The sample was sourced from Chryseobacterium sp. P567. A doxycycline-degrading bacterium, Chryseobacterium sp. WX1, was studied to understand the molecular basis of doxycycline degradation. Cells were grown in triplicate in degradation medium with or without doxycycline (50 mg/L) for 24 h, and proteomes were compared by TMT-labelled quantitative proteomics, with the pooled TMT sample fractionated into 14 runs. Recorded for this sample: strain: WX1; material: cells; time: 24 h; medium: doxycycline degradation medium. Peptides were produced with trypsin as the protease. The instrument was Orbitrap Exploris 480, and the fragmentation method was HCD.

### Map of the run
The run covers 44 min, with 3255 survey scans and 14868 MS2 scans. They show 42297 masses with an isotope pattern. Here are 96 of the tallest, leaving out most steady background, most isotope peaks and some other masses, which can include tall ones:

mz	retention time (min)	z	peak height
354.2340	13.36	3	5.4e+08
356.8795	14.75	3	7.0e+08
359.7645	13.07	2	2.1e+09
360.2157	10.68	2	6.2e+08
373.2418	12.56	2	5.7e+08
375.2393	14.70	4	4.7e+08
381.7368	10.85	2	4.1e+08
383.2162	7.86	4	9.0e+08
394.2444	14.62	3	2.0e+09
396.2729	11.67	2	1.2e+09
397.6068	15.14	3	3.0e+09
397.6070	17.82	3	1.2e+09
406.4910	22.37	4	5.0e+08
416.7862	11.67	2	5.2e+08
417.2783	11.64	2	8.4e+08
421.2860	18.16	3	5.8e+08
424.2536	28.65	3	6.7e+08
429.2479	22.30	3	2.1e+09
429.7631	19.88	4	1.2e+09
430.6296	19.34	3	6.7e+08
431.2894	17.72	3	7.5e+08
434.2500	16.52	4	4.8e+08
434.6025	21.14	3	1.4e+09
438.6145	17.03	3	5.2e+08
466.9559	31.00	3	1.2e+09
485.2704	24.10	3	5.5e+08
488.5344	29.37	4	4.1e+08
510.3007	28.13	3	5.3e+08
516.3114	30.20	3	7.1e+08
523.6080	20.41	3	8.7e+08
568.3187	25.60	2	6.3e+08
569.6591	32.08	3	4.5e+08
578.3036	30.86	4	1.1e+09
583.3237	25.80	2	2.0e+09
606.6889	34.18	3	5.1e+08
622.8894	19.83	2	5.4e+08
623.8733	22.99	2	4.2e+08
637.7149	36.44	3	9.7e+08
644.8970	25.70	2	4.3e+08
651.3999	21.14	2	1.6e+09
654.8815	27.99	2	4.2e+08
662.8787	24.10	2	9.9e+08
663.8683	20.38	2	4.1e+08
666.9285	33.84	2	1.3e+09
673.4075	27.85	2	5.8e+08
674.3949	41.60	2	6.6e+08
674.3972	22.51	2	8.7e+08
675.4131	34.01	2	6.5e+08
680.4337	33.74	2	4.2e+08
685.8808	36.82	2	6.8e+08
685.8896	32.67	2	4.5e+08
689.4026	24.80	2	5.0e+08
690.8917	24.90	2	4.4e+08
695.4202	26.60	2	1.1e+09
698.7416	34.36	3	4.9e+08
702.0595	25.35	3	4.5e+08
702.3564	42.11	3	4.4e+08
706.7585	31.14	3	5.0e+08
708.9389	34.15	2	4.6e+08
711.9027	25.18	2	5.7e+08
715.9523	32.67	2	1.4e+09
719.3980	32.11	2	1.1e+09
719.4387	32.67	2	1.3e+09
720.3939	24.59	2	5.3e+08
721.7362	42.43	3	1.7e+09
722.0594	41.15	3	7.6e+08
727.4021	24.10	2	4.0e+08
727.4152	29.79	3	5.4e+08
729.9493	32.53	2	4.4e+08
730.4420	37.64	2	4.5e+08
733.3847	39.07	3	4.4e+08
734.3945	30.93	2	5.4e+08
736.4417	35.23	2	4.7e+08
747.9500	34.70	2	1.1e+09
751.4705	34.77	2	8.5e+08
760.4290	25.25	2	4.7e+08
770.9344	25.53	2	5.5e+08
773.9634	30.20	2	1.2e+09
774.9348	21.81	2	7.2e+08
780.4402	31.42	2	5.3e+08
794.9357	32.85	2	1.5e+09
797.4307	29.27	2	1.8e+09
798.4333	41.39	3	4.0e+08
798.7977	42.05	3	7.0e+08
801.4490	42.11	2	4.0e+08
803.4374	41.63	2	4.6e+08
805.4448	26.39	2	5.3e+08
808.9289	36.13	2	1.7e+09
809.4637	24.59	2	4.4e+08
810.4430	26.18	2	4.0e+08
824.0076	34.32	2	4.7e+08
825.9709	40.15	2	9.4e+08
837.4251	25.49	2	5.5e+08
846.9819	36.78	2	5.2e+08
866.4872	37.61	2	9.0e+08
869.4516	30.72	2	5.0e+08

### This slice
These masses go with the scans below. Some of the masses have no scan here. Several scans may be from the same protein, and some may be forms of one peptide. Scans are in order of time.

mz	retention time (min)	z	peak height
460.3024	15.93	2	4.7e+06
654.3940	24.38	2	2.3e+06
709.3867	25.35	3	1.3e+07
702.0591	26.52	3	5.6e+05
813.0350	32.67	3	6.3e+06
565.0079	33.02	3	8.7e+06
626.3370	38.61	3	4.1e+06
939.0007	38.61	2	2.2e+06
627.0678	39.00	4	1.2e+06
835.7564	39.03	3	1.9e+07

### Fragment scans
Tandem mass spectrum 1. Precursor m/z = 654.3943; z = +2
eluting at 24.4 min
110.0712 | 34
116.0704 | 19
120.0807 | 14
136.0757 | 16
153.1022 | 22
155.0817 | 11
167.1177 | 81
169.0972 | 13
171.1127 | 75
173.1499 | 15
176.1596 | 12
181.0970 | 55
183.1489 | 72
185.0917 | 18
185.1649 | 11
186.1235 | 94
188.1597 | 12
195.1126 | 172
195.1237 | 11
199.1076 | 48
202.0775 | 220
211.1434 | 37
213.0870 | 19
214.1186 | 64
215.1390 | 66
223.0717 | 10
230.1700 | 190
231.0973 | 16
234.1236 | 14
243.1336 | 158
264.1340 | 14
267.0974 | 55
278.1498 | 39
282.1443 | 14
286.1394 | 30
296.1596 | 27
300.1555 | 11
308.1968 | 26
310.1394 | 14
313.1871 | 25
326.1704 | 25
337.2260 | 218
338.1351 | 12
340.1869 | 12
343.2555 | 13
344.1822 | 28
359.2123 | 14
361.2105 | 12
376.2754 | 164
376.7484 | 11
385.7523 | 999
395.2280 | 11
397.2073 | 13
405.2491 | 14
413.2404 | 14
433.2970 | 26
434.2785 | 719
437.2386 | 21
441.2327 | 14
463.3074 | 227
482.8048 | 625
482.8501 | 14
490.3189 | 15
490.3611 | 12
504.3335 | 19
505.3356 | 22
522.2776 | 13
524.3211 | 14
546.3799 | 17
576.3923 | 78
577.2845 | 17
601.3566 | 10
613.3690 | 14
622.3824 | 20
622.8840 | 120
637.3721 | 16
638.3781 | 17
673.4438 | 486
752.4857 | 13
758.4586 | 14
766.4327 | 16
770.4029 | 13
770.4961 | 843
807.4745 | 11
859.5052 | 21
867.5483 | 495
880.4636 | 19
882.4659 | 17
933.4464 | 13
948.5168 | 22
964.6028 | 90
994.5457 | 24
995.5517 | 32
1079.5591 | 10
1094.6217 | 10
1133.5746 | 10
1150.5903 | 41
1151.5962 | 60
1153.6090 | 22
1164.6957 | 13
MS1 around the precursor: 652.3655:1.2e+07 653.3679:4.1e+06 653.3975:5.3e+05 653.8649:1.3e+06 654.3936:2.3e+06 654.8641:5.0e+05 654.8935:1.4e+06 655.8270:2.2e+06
Ion assignments: 376.2754 y1 +K(tmt), 463.3074 y2 +S, 576.3923 y3 +I, 673.4438 y4 +P, 770.4961 y5 +P, 385.7523 y5(2+), 867.5483 y6 +P, 434.2785 y6(2+), 964.6028 y7 +P, 482.8048 y7(2+), 243.1336 b2 +IE, 344.1822 b3 +T, 441.2327 b4 +P, 752.4857 y5-H2O, 376.7484 y5-H2O(2+), 524.3211 y8-H2O(2+), 326.1704 b3-H2O, 215.1390 a2, 413.2404 a4, 167.1177 int PP-CO, 171.1127 int TP-CO, 181.0970 int TP-H2O, 183.1489 int PI-CO, 195.1126 int PP, 199.1076 int TP, 211.1434 int PI, 213.0870 int ET-H2O, 231.0973 int ET, 278.1498 int TPP-H2O, 296.1596 int TPP, 308.1968 int PPI, 395.2280 int PPIS, 405.2491 int PPPI, 230.1700 tag ion
ID: IETPPPPISK(tmt) (99%)
Protein: TonB family protein (EU348_01930, A0A411DI79, Chryseobacterium indologenes)

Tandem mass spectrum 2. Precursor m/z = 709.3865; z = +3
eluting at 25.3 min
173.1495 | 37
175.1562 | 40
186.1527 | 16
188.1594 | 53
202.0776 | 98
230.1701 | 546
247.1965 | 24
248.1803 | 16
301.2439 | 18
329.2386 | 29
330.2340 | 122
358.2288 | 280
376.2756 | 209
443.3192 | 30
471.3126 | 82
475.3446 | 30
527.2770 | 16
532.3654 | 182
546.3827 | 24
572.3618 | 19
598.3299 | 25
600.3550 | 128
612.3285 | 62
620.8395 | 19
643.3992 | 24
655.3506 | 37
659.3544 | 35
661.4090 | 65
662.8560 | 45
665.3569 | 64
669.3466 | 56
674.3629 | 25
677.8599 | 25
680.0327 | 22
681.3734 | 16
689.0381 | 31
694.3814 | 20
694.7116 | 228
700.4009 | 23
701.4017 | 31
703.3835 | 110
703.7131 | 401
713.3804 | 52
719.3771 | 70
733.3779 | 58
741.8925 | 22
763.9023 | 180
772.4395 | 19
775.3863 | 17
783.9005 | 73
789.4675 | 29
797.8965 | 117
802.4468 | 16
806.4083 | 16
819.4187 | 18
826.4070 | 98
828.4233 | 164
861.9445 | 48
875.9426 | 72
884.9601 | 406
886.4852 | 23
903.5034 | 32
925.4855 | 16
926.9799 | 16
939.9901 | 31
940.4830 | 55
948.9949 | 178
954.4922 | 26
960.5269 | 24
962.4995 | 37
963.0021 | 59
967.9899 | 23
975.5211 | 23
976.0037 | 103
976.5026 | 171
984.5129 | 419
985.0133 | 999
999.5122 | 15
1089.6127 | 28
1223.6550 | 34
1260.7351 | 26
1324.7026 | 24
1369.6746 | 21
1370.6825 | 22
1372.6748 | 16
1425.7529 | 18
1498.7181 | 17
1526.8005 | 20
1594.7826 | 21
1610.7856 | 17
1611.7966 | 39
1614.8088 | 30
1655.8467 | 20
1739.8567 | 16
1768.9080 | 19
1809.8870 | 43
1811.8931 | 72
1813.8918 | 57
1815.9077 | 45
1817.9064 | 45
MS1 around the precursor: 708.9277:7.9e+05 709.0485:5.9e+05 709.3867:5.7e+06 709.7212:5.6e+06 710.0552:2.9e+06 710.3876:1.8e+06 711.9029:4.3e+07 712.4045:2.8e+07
Ion assignments: no assignments
ID: no peptide assigned

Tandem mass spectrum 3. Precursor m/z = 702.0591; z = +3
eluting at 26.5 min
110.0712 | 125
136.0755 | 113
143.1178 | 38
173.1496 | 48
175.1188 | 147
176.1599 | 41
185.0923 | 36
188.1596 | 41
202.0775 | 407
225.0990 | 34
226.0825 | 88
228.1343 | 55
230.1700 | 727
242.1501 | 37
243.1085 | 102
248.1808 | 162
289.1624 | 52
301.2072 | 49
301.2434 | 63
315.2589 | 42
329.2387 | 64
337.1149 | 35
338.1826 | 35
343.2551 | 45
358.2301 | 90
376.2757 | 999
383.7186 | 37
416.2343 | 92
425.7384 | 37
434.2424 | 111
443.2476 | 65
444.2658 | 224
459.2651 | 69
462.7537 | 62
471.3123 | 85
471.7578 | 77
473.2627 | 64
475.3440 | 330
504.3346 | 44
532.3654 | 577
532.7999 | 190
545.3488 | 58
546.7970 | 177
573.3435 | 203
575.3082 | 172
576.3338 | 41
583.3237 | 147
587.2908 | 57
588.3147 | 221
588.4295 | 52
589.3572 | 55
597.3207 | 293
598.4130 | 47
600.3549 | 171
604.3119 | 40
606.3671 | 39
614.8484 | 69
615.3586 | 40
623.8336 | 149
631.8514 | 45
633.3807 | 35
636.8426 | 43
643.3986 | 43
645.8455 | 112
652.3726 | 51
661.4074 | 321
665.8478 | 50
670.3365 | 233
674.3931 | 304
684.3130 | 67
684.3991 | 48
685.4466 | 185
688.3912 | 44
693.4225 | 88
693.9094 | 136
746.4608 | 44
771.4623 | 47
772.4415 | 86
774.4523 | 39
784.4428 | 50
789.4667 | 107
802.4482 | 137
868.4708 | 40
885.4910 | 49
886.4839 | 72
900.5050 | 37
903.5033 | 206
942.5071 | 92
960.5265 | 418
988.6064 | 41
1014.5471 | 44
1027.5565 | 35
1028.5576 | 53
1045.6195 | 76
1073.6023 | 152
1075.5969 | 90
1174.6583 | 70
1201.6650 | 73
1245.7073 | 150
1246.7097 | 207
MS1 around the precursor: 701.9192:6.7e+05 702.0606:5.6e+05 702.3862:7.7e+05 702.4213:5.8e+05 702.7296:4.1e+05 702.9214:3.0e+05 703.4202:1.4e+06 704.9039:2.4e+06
Ion assignments: 376.2757 y1 +K(tmt), 475.3440 y2 +V, 532.3654 y3 +G, 661.4074 y4 +E, 789.4667 y5 +Q, 358.2301 b1 +(tmt)-Q, 471.3123 b2 +L, 600.3549 b3 +E, 802.4482 b5 +TT, 903.5033 b6 +T, 960.5265 b7 +G, 1073.6023 b8 +L, 1201.6650 b9 +Q, 643.3986 y4-H2O, 771.4623 y5-H2O, 772.4415 y5-NH3, 1014.5471 y7-NH3, 583.3237 b3-NH3, 784.4428 b5-H2O, 885.4910 b6-H2O, 942.5071 b7-H2O, 774.4523 a5, 230.1700 tag ion
ID: (tmt)-QLETTTGLQNQEGVK(tmt) (99%)
Protein: TonB family protein (EU348_01930, A0A411DI79, Chryseobacterium indologenes)

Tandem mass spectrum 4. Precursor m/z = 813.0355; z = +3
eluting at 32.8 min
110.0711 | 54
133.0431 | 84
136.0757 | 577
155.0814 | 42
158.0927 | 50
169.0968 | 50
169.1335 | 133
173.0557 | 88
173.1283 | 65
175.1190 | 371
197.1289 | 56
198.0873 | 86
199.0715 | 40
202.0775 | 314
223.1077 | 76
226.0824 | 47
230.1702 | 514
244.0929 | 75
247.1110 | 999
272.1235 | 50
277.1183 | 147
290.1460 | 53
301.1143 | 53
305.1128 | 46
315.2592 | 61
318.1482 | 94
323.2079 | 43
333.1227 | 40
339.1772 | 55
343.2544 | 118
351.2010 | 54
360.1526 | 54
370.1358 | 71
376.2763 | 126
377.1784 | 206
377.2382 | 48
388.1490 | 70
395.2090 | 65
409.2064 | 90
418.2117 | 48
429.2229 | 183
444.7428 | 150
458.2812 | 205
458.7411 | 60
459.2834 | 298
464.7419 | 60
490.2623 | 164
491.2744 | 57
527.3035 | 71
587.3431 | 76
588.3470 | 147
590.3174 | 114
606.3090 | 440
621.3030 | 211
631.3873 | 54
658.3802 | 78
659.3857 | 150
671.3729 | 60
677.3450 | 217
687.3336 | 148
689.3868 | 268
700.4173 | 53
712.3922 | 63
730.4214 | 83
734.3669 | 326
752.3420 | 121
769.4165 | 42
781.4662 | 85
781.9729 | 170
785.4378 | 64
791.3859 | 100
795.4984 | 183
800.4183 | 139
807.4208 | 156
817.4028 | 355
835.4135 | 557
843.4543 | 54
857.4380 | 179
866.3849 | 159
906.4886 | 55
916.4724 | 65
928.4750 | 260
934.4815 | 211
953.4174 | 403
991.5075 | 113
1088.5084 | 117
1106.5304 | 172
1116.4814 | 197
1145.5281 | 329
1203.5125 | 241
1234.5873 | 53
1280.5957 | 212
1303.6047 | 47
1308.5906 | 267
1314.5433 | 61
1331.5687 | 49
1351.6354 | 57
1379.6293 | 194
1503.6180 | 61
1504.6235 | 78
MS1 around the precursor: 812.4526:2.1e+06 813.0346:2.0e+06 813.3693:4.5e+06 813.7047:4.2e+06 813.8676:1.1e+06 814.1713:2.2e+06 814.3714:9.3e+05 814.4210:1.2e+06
Ion assignments: 175.1190 y1 +R, 290.1460 y2 +D, 377.1784 y3 +S, 490.2623 y4 +L, 621.3030 y5 +M, 752.3420 y6 +M, 866.3849 y7 +N, 953.4174 y8 +S, 1116.4814 y9 +Y, 1203.5125 y10 +S, 1331.5687 y11 +Q, 1503.6180 y13 +GD, 377.2382 b1 +(tmt)-F, 606.3090 b3 +ND, 677.3450 b4 +A, 734.3669 b5 +G, 835.4135 b6 +T, 934.4815 b7 +V, 991.5075 b8 +G, 1106.5304 b9 +D, 1234.5873 b10 +Q, 158.0927 y1-NH3, 360.1526 y3-NH3, 1314.5433 y11-NH3, 817.4028 b6-H2O, 916.4724 b7-H2O, 1303.6047 b11-H2O, 807.4208 a6, 906.4886 a7, 244.0929 int DAG, 272.1235 int VGD, 301.1143 int NDA, 333.1227 int SNM, 388.1490 int GDQS, 136.0757 imm. Y, 230.1702 tag ion, 1504.6235 y13 isotope
ID: (tmt)-FNDAGTVGDQSYSNMMLSDR (99%)
Protein: Hemin receptor (EU348_08330, A0A411DLN4, Chryseobacterium indologenes)

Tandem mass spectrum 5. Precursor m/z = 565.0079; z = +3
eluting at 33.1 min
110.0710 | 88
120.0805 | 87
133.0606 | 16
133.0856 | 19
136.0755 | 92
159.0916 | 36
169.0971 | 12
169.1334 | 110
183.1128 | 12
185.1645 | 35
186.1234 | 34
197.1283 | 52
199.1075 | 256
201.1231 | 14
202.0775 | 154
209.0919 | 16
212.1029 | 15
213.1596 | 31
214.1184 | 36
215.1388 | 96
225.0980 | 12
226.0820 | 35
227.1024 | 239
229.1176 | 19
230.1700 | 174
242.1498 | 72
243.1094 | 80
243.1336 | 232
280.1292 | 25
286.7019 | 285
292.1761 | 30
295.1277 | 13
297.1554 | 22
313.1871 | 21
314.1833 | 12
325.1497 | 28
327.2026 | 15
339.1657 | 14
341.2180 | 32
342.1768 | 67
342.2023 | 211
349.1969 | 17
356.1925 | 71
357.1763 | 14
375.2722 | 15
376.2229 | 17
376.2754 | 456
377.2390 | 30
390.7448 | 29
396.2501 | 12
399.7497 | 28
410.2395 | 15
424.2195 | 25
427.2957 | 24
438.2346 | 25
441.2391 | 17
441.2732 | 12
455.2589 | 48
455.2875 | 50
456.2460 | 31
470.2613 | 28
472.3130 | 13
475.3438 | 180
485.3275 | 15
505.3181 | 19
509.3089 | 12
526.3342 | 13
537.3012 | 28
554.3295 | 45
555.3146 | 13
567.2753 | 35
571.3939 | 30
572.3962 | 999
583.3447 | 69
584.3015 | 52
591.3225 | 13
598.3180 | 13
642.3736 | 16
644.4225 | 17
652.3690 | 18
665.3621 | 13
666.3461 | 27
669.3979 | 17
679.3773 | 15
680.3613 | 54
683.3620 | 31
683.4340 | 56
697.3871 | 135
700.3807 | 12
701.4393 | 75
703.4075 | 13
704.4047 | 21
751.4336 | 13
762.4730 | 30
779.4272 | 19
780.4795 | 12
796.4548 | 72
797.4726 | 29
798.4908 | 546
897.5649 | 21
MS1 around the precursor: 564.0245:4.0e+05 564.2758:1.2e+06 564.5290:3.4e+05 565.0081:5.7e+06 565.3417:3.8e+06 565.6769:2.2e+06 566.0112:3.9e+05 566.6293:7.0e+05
Ion assignments: 376.2754 y1 +K(tmt), 475.3438 y2 +V, 572.3962 y3 +P, 286.7019 y3(2+), 701.4393 y4 +E, 798.4908 y5 +P, 399.7497 y5(2+), 897.5649 y6 +V, 243.1336 b2 +IE, 342.2023 b3 +V, 455.2875 b4 +I, 583.3447 b5 +Q, 697.3871 b6 +N, 796.4548 b7 +V, 683.4340 y4-H2O, 780.4795 y5-H2O, 390.7448 y5-H2O(2+), 679.3773 b6-H2O, 680.3613 b6-NH3, 779.4272 b7-NH3, 215.1388 a2, 169.1334 int VP-CO, 185.1645 int VI-CO, 186.1234 int NV-CO, 197.1283 int VP, 199.1075 int PE-CO, 201.1231 int EV-CO, 209.0919 int PE-H2O, 213.1596 int VI, 214.1184 int NV, 227.1024 int PE, 229.1176 int EV, 242.1498 int IQ, 243.1094 int QN, 313.1871 int NVV, 341.2180 int VIQ, 342.1768 int QNV, 356.1925 int IQN, 410.2395 int NVVP, 455.2589 int VIQN, 470.2613 int EVIQ, 230.1700 tag ion
ID: IEVIQNVVPEPVK(tmt) (99%)
Protein: TonB family protein (EU348_01930, A0A411DI79, Chryseobacterium indologenes)

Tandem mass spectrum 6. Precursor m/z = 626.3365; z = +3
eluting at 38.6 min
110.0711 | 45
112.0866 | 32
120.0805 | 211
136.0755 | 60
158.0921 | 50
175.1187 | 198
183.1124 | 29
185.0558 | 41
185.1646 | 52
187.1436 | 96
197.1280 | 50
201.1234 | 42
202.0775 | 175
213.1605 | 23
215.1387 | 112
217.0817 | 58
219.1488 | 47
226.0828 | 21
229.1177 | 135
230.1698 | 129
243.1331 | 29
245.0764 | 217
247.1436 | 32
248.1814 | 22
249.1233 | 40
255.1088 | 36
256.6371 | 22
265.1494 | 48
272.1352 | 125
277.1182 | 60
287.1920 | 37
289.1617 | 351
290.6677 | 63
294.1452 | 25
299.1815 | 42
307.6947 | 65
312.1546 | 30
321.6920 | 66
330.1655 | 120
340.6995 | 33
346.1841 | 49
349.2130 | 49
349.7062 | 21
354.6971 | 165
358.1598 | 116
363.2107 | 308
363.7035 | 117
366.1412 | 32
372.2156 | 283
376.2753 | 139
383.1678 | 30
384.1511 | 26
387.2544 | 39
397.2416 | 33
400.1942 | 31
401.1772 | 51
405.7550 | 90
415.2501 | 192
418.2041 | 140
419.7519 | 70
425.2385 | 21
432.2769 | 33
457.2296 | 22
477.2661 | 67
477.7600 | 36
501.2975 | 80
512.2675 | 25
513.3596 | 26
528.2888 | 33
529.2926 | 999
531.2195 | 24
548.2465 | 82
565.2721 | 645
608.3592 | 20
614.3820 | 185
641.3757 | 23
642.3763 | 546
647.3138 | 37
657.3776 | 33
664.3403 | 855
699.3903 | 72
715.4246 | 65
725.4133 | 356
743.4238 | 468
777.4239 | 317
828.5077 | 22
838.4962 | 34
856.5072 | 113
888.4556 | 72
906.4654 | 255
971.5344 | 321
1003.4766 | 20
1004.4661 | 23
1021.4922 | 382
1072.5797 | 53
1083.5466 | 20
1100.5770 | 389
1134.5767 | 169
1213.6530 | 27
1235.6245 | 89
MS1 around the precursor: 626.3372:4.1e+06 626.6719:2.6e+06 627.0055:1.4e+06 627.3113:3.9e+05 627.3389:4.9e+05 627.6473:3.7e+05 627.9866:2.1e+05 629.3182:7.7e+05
Ion assignments: 175.1187 y1 +R, 289.1617 y2 +N, 418.2041 y3 +E, 565.2721 y4 +F, 664.3403 y5 +V, 777.4239 y6 +I, 906.4654 y7 +E, 1021.4922 y8 +D, 1134.5767 y9 +L, 1235.6245 y10 +T, 287.1920 b1 +(tmt)-G, 415.2501 b2 +Q, 529.2926 b3 +N, 642.3763 b4 +L, 743.4238 b5 +T, 856.5072 b6 +L, 971.5344 b7 +D, 1100.5770 b8 +E, 1213.6530 b9 +I, 158.0921 y1-NH3, 272.1352 y2-NH3, 400.1942 y3-H2O, 401.1772 y3-NH3, 548.2465 y4-NH3, 647.3138 y5-NH3, 888.4556 y7-H2O, 1003.4766 y8-H2O, 1004.4661 y8-NH3, 397.2416 b2-H2O, 512.2675 b3-NH3, 725.4133 b5-H2O, 838.4962 b6-H2O, 1083.5466 b8-NH3, 387.2544 a2, 501.2975 a3, 614.3820 a4, 715.4246 a5, 828.5077 a6, 1072.5797 a8, 185.1646 int IV-CO, 187.1436 int LT-CO, 197.1280 int LT-H2O, 201.1234 int LD-CO, 213.1605 int IV, 215.1387 int LT, 217.0817 int DE-CO, 219.1488 int VF-CO, 229.1177 int LD, 243.1331 int EI, 245.0764 int DE, 247.1436 int VF, 249.1233 int FE-CO, 277.1182 int FE, 312.1546 int TLD-H2O, 330.1655 int TLD, 358.1598 int LDE, 457.2296 int DEIV, 112.0866 imm. R-NH3, 120.0805 imm. F, 230.1698 tag ion
ID: (tmt)-GQNLTLDEIVFENR (99%)
Protein: TonB family protein (EU348_01930, A0A411DI79, Chryseobacterium indologenes)

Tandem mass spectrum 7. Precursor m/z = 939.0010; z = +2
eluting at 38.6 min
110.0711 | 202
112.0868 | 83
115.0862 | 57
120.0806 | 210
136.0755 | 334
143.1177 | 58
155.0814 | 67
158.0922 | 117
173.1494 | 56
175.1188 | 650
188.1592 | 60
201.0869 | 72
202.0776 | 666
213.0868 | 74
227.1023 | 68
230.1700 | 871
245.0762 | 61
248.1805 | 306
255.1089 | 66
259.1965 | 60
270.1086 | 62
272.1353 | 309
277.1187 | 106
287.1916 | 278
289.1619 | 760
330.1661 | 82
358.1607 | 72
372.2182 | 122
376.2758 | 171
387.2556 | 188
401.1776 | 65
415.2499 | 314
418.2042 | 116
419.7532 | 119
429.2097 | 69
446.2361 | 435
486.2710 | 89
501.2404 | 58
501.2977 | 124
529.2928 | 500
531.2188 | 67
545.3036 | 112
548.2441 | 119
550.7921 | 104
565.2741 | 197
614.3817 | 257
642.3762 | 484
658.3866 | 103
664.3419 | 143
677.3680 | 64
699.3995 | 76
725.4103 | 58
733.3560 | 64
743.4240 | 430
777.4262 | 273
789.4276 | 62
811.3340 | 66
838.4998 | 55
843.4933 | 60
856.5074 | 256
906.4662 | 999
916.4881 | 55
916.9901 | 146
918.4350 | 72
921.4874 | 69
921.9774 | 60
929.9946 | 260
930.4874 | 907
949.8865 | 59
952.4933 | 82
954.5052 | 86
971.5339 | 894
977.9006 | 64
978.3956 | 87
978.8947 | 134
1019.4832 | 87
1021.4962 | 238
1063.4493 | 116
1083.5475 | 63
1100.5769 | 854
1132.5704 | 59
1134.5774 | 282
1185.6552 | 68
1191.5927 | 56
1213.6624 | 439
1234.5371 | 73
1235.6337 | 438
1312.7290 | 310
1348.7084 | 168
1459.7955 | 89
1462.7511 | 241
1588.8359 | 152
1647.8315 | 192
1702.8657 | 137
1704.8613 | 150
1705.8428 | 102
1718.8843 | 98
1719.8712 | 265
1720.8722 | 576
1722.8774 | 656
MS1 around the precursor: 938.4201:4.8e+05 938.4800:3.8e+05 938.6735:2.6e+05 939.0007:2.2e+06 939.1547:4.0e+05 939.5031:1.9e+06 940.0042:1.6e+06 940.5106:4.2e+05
Same neutral mass as scan 6, in a different charge state and at about the same time. The peaks in common include that scan's y3, y4, y5, y6, y7, y8, y9 and y10.
Ion assignments: 175.1188 y1 +R, 289.1619 y2 +N, 418.2042 y3 +E, 565.2741 y4 +F, 664.3419 y5 +V, 777.4262 y6 +I, 906.4662 y7 +E, 1021.4962 y8 +D, 1134.5774 y9 +L, 1235.6337 y10 +T, 1348.7084 y11 +L, 1462.7511 y12 +N, 287.1916 b1 +(tmt)-G, 415.2499 b2 +Q, 529.2928 b3 +N, 642.3762 b4 +L, 743.4240 b5 +T, 856.5074 b6 +L, 971.5339 b7 +D, 1100.5769 b8 +E, 1213.6624 b9 +I, 1312.7290 b10 +V, 1459.7955 b11 +F, 1588.8359 b12 +E, 158.0922 y1-NH3, 272.1353 y2-NH3, 401.1776 y3-NH3, 548.2441 y4-NH3, 725.4103 b5-H2O, 838.4998 b6-H2O, 954.5052 b7-NH3, 1083.5475 b8-NH3, 259.1965 a1, 387.2556 a2, 501.2977 a3, 614.3817 a4, 929.9946 p-H2O(2+), 930.4874 p-NH3(2+), 245.0762 int DE, 277.1187 int FE, 330.1661 int TLD, 358.1607 int LDE, 112.0868 imm. R-NH3, 120.0806 imm. F, 230.1700 tag ion
ID: (tmt)-GQNLTLDEIVFENR (99%)
Protein: TonB family protein (EU348_01930, A0A411DI79, Chryseobacterium indologenes)

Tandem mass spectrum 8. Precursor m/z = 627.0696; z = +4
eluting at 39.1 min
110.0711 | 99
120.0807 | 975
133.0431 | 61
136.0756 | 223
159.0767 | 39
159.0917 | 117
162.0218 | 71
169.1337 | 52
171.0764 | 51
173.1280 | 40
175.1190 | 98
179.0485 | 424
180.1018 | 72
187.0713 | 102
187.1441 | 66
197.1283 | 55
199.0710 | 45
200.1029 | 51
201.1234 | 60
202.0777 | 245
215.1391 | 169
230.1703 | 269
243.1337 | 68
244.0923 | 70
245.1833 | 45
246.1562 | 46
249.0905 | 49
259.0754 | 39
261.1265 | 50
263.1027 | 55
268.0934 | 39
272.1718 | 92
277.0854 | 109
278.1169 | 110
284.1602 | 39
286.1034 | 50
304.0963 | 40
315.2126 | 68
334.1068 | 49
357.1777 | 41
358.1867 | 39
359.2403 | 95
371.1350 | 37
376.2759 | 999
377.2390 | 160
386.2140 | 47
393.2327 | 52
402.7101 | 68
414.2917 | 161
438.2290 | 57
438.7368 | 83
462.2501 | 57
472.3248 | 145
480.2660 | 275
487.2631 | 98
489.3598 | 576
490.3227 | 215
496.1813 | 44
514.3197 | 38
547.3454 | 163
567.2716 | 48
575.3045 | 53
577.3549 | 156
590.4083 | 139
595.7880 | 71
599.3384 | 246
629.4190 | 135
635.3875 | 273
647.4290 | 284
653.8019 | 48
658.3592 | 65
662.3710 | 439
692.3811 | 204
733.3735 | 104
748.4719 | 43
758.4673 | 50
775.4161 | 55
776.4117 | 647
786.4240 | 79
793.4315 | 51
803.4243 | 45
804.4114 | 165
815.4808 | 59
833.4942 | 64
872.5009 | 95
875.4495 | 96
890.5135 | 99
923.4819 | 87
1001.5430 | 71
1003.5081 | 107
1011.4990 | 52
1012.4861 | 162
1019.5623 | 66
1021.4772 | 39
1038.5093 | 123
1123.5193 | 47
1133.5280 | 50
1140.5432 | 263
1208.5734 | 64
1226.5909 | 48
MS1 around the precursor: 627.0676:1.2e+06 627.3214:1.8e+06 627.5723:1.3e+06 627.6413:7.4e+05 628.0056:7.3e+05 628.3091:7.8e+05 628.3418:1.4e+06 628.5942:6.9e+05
Ion assignments: 376.2759 y1 +K(tmt), 489.3598 y2 +L, 245.1833 y2(2+), 590.4083 y3 +T, 647.4290 y4 +G, 833.4942 y6 +GE, 890.5135 y7 +G, 1019.5623 y8 +E, 377.2390 b1 +(tmt)-F, 490.3227 b2 +L, 547.3454 b3 +G, 662.3710 b4 +D, 776.4117 b5 +N, 923.4819 b6 +F, 1038.5093 b7 +D, 1226.5909 b9 +TS, 629.4190 y4-H2O, 315.2126 y4-H2O(2+), 758.4673 y5-H2O, 815.4808 y6-H2O, 872.5009 y7-H2O, 1001.5430 y8-H2O, 1021.4772 b7-NH3, 1208.5734 b9-H2O, 159.0767 int GT, 173.1280 int SL-CO, 187.0713 int EG, 187.1441 int TL-CO, 197.1283 int TL-H2O, 201.1234 int SL, 215.1391 int TL, 244.0923 int EGG, 249.0905 int M(ox)E-CO, 259.0754 int M(ox)E-H2O, 261.1265 int LM(ox), 263.1027 int FD, 277.0854 int M(ox)E, 334.1068 int M(ox)EG, 120.0807 imm. F, 230.1703 tag ion
ID: (tmt)-FLGDNFDTSLM(ox)EGGEGTLK(tmt) (99%)
Protein: TonB family protein (EU348_01930, A0A411DI79, Chryseobacterium indologenes)

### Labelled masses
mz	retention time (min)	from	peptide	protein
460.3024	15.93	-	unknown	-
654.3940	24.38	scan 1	IETPPPPISK(tmt)	TonB family protein (A0A411DI79)
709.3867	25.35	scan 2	unknown	-
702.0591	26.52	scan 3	(tmt)-QLETTTGLQNQEGVK(tmt)	TonB family protein (A0A411DI79)
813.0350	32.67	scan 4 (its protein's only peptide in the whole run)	(tmt)-FNDAGTVGDQSYSNMMLSDR	Hemin receptor (A0A411DLN4) (rests on one peptide)
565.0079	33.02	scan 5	IEVIQNVVPEPVK(tmt)	TonB family protein (A0A411DI79)
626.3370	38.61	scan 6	(tmt)-GQNLTLDEIVFENR	TonB family protein (A0A411DI79)
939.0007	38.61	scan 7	(tmt)-GQNLTLDEIVFENR	TonB family protein (A0A411DI79)
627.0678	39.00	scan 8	(tmt)-FLGDNFDTSLM(ox)EGGEGTLK(tmt)	TonB family protein (A0A411DI79)
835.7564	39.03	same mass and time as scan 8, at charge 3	(tmt)-FLGDNFDTSLM(ox)EGGEGTLK(tmt)	TonB family protein (A0A411DI79)

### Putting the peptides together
- Scans 1, 3, 5, 6, 7 and 8: 5 peptides of TonB family protein (EU348_01930, A0A411DI79, Chryseobacterium indologenes). These scans cover residues 8-21, 108-120, 124-148 and 198-216 of its 280 residues.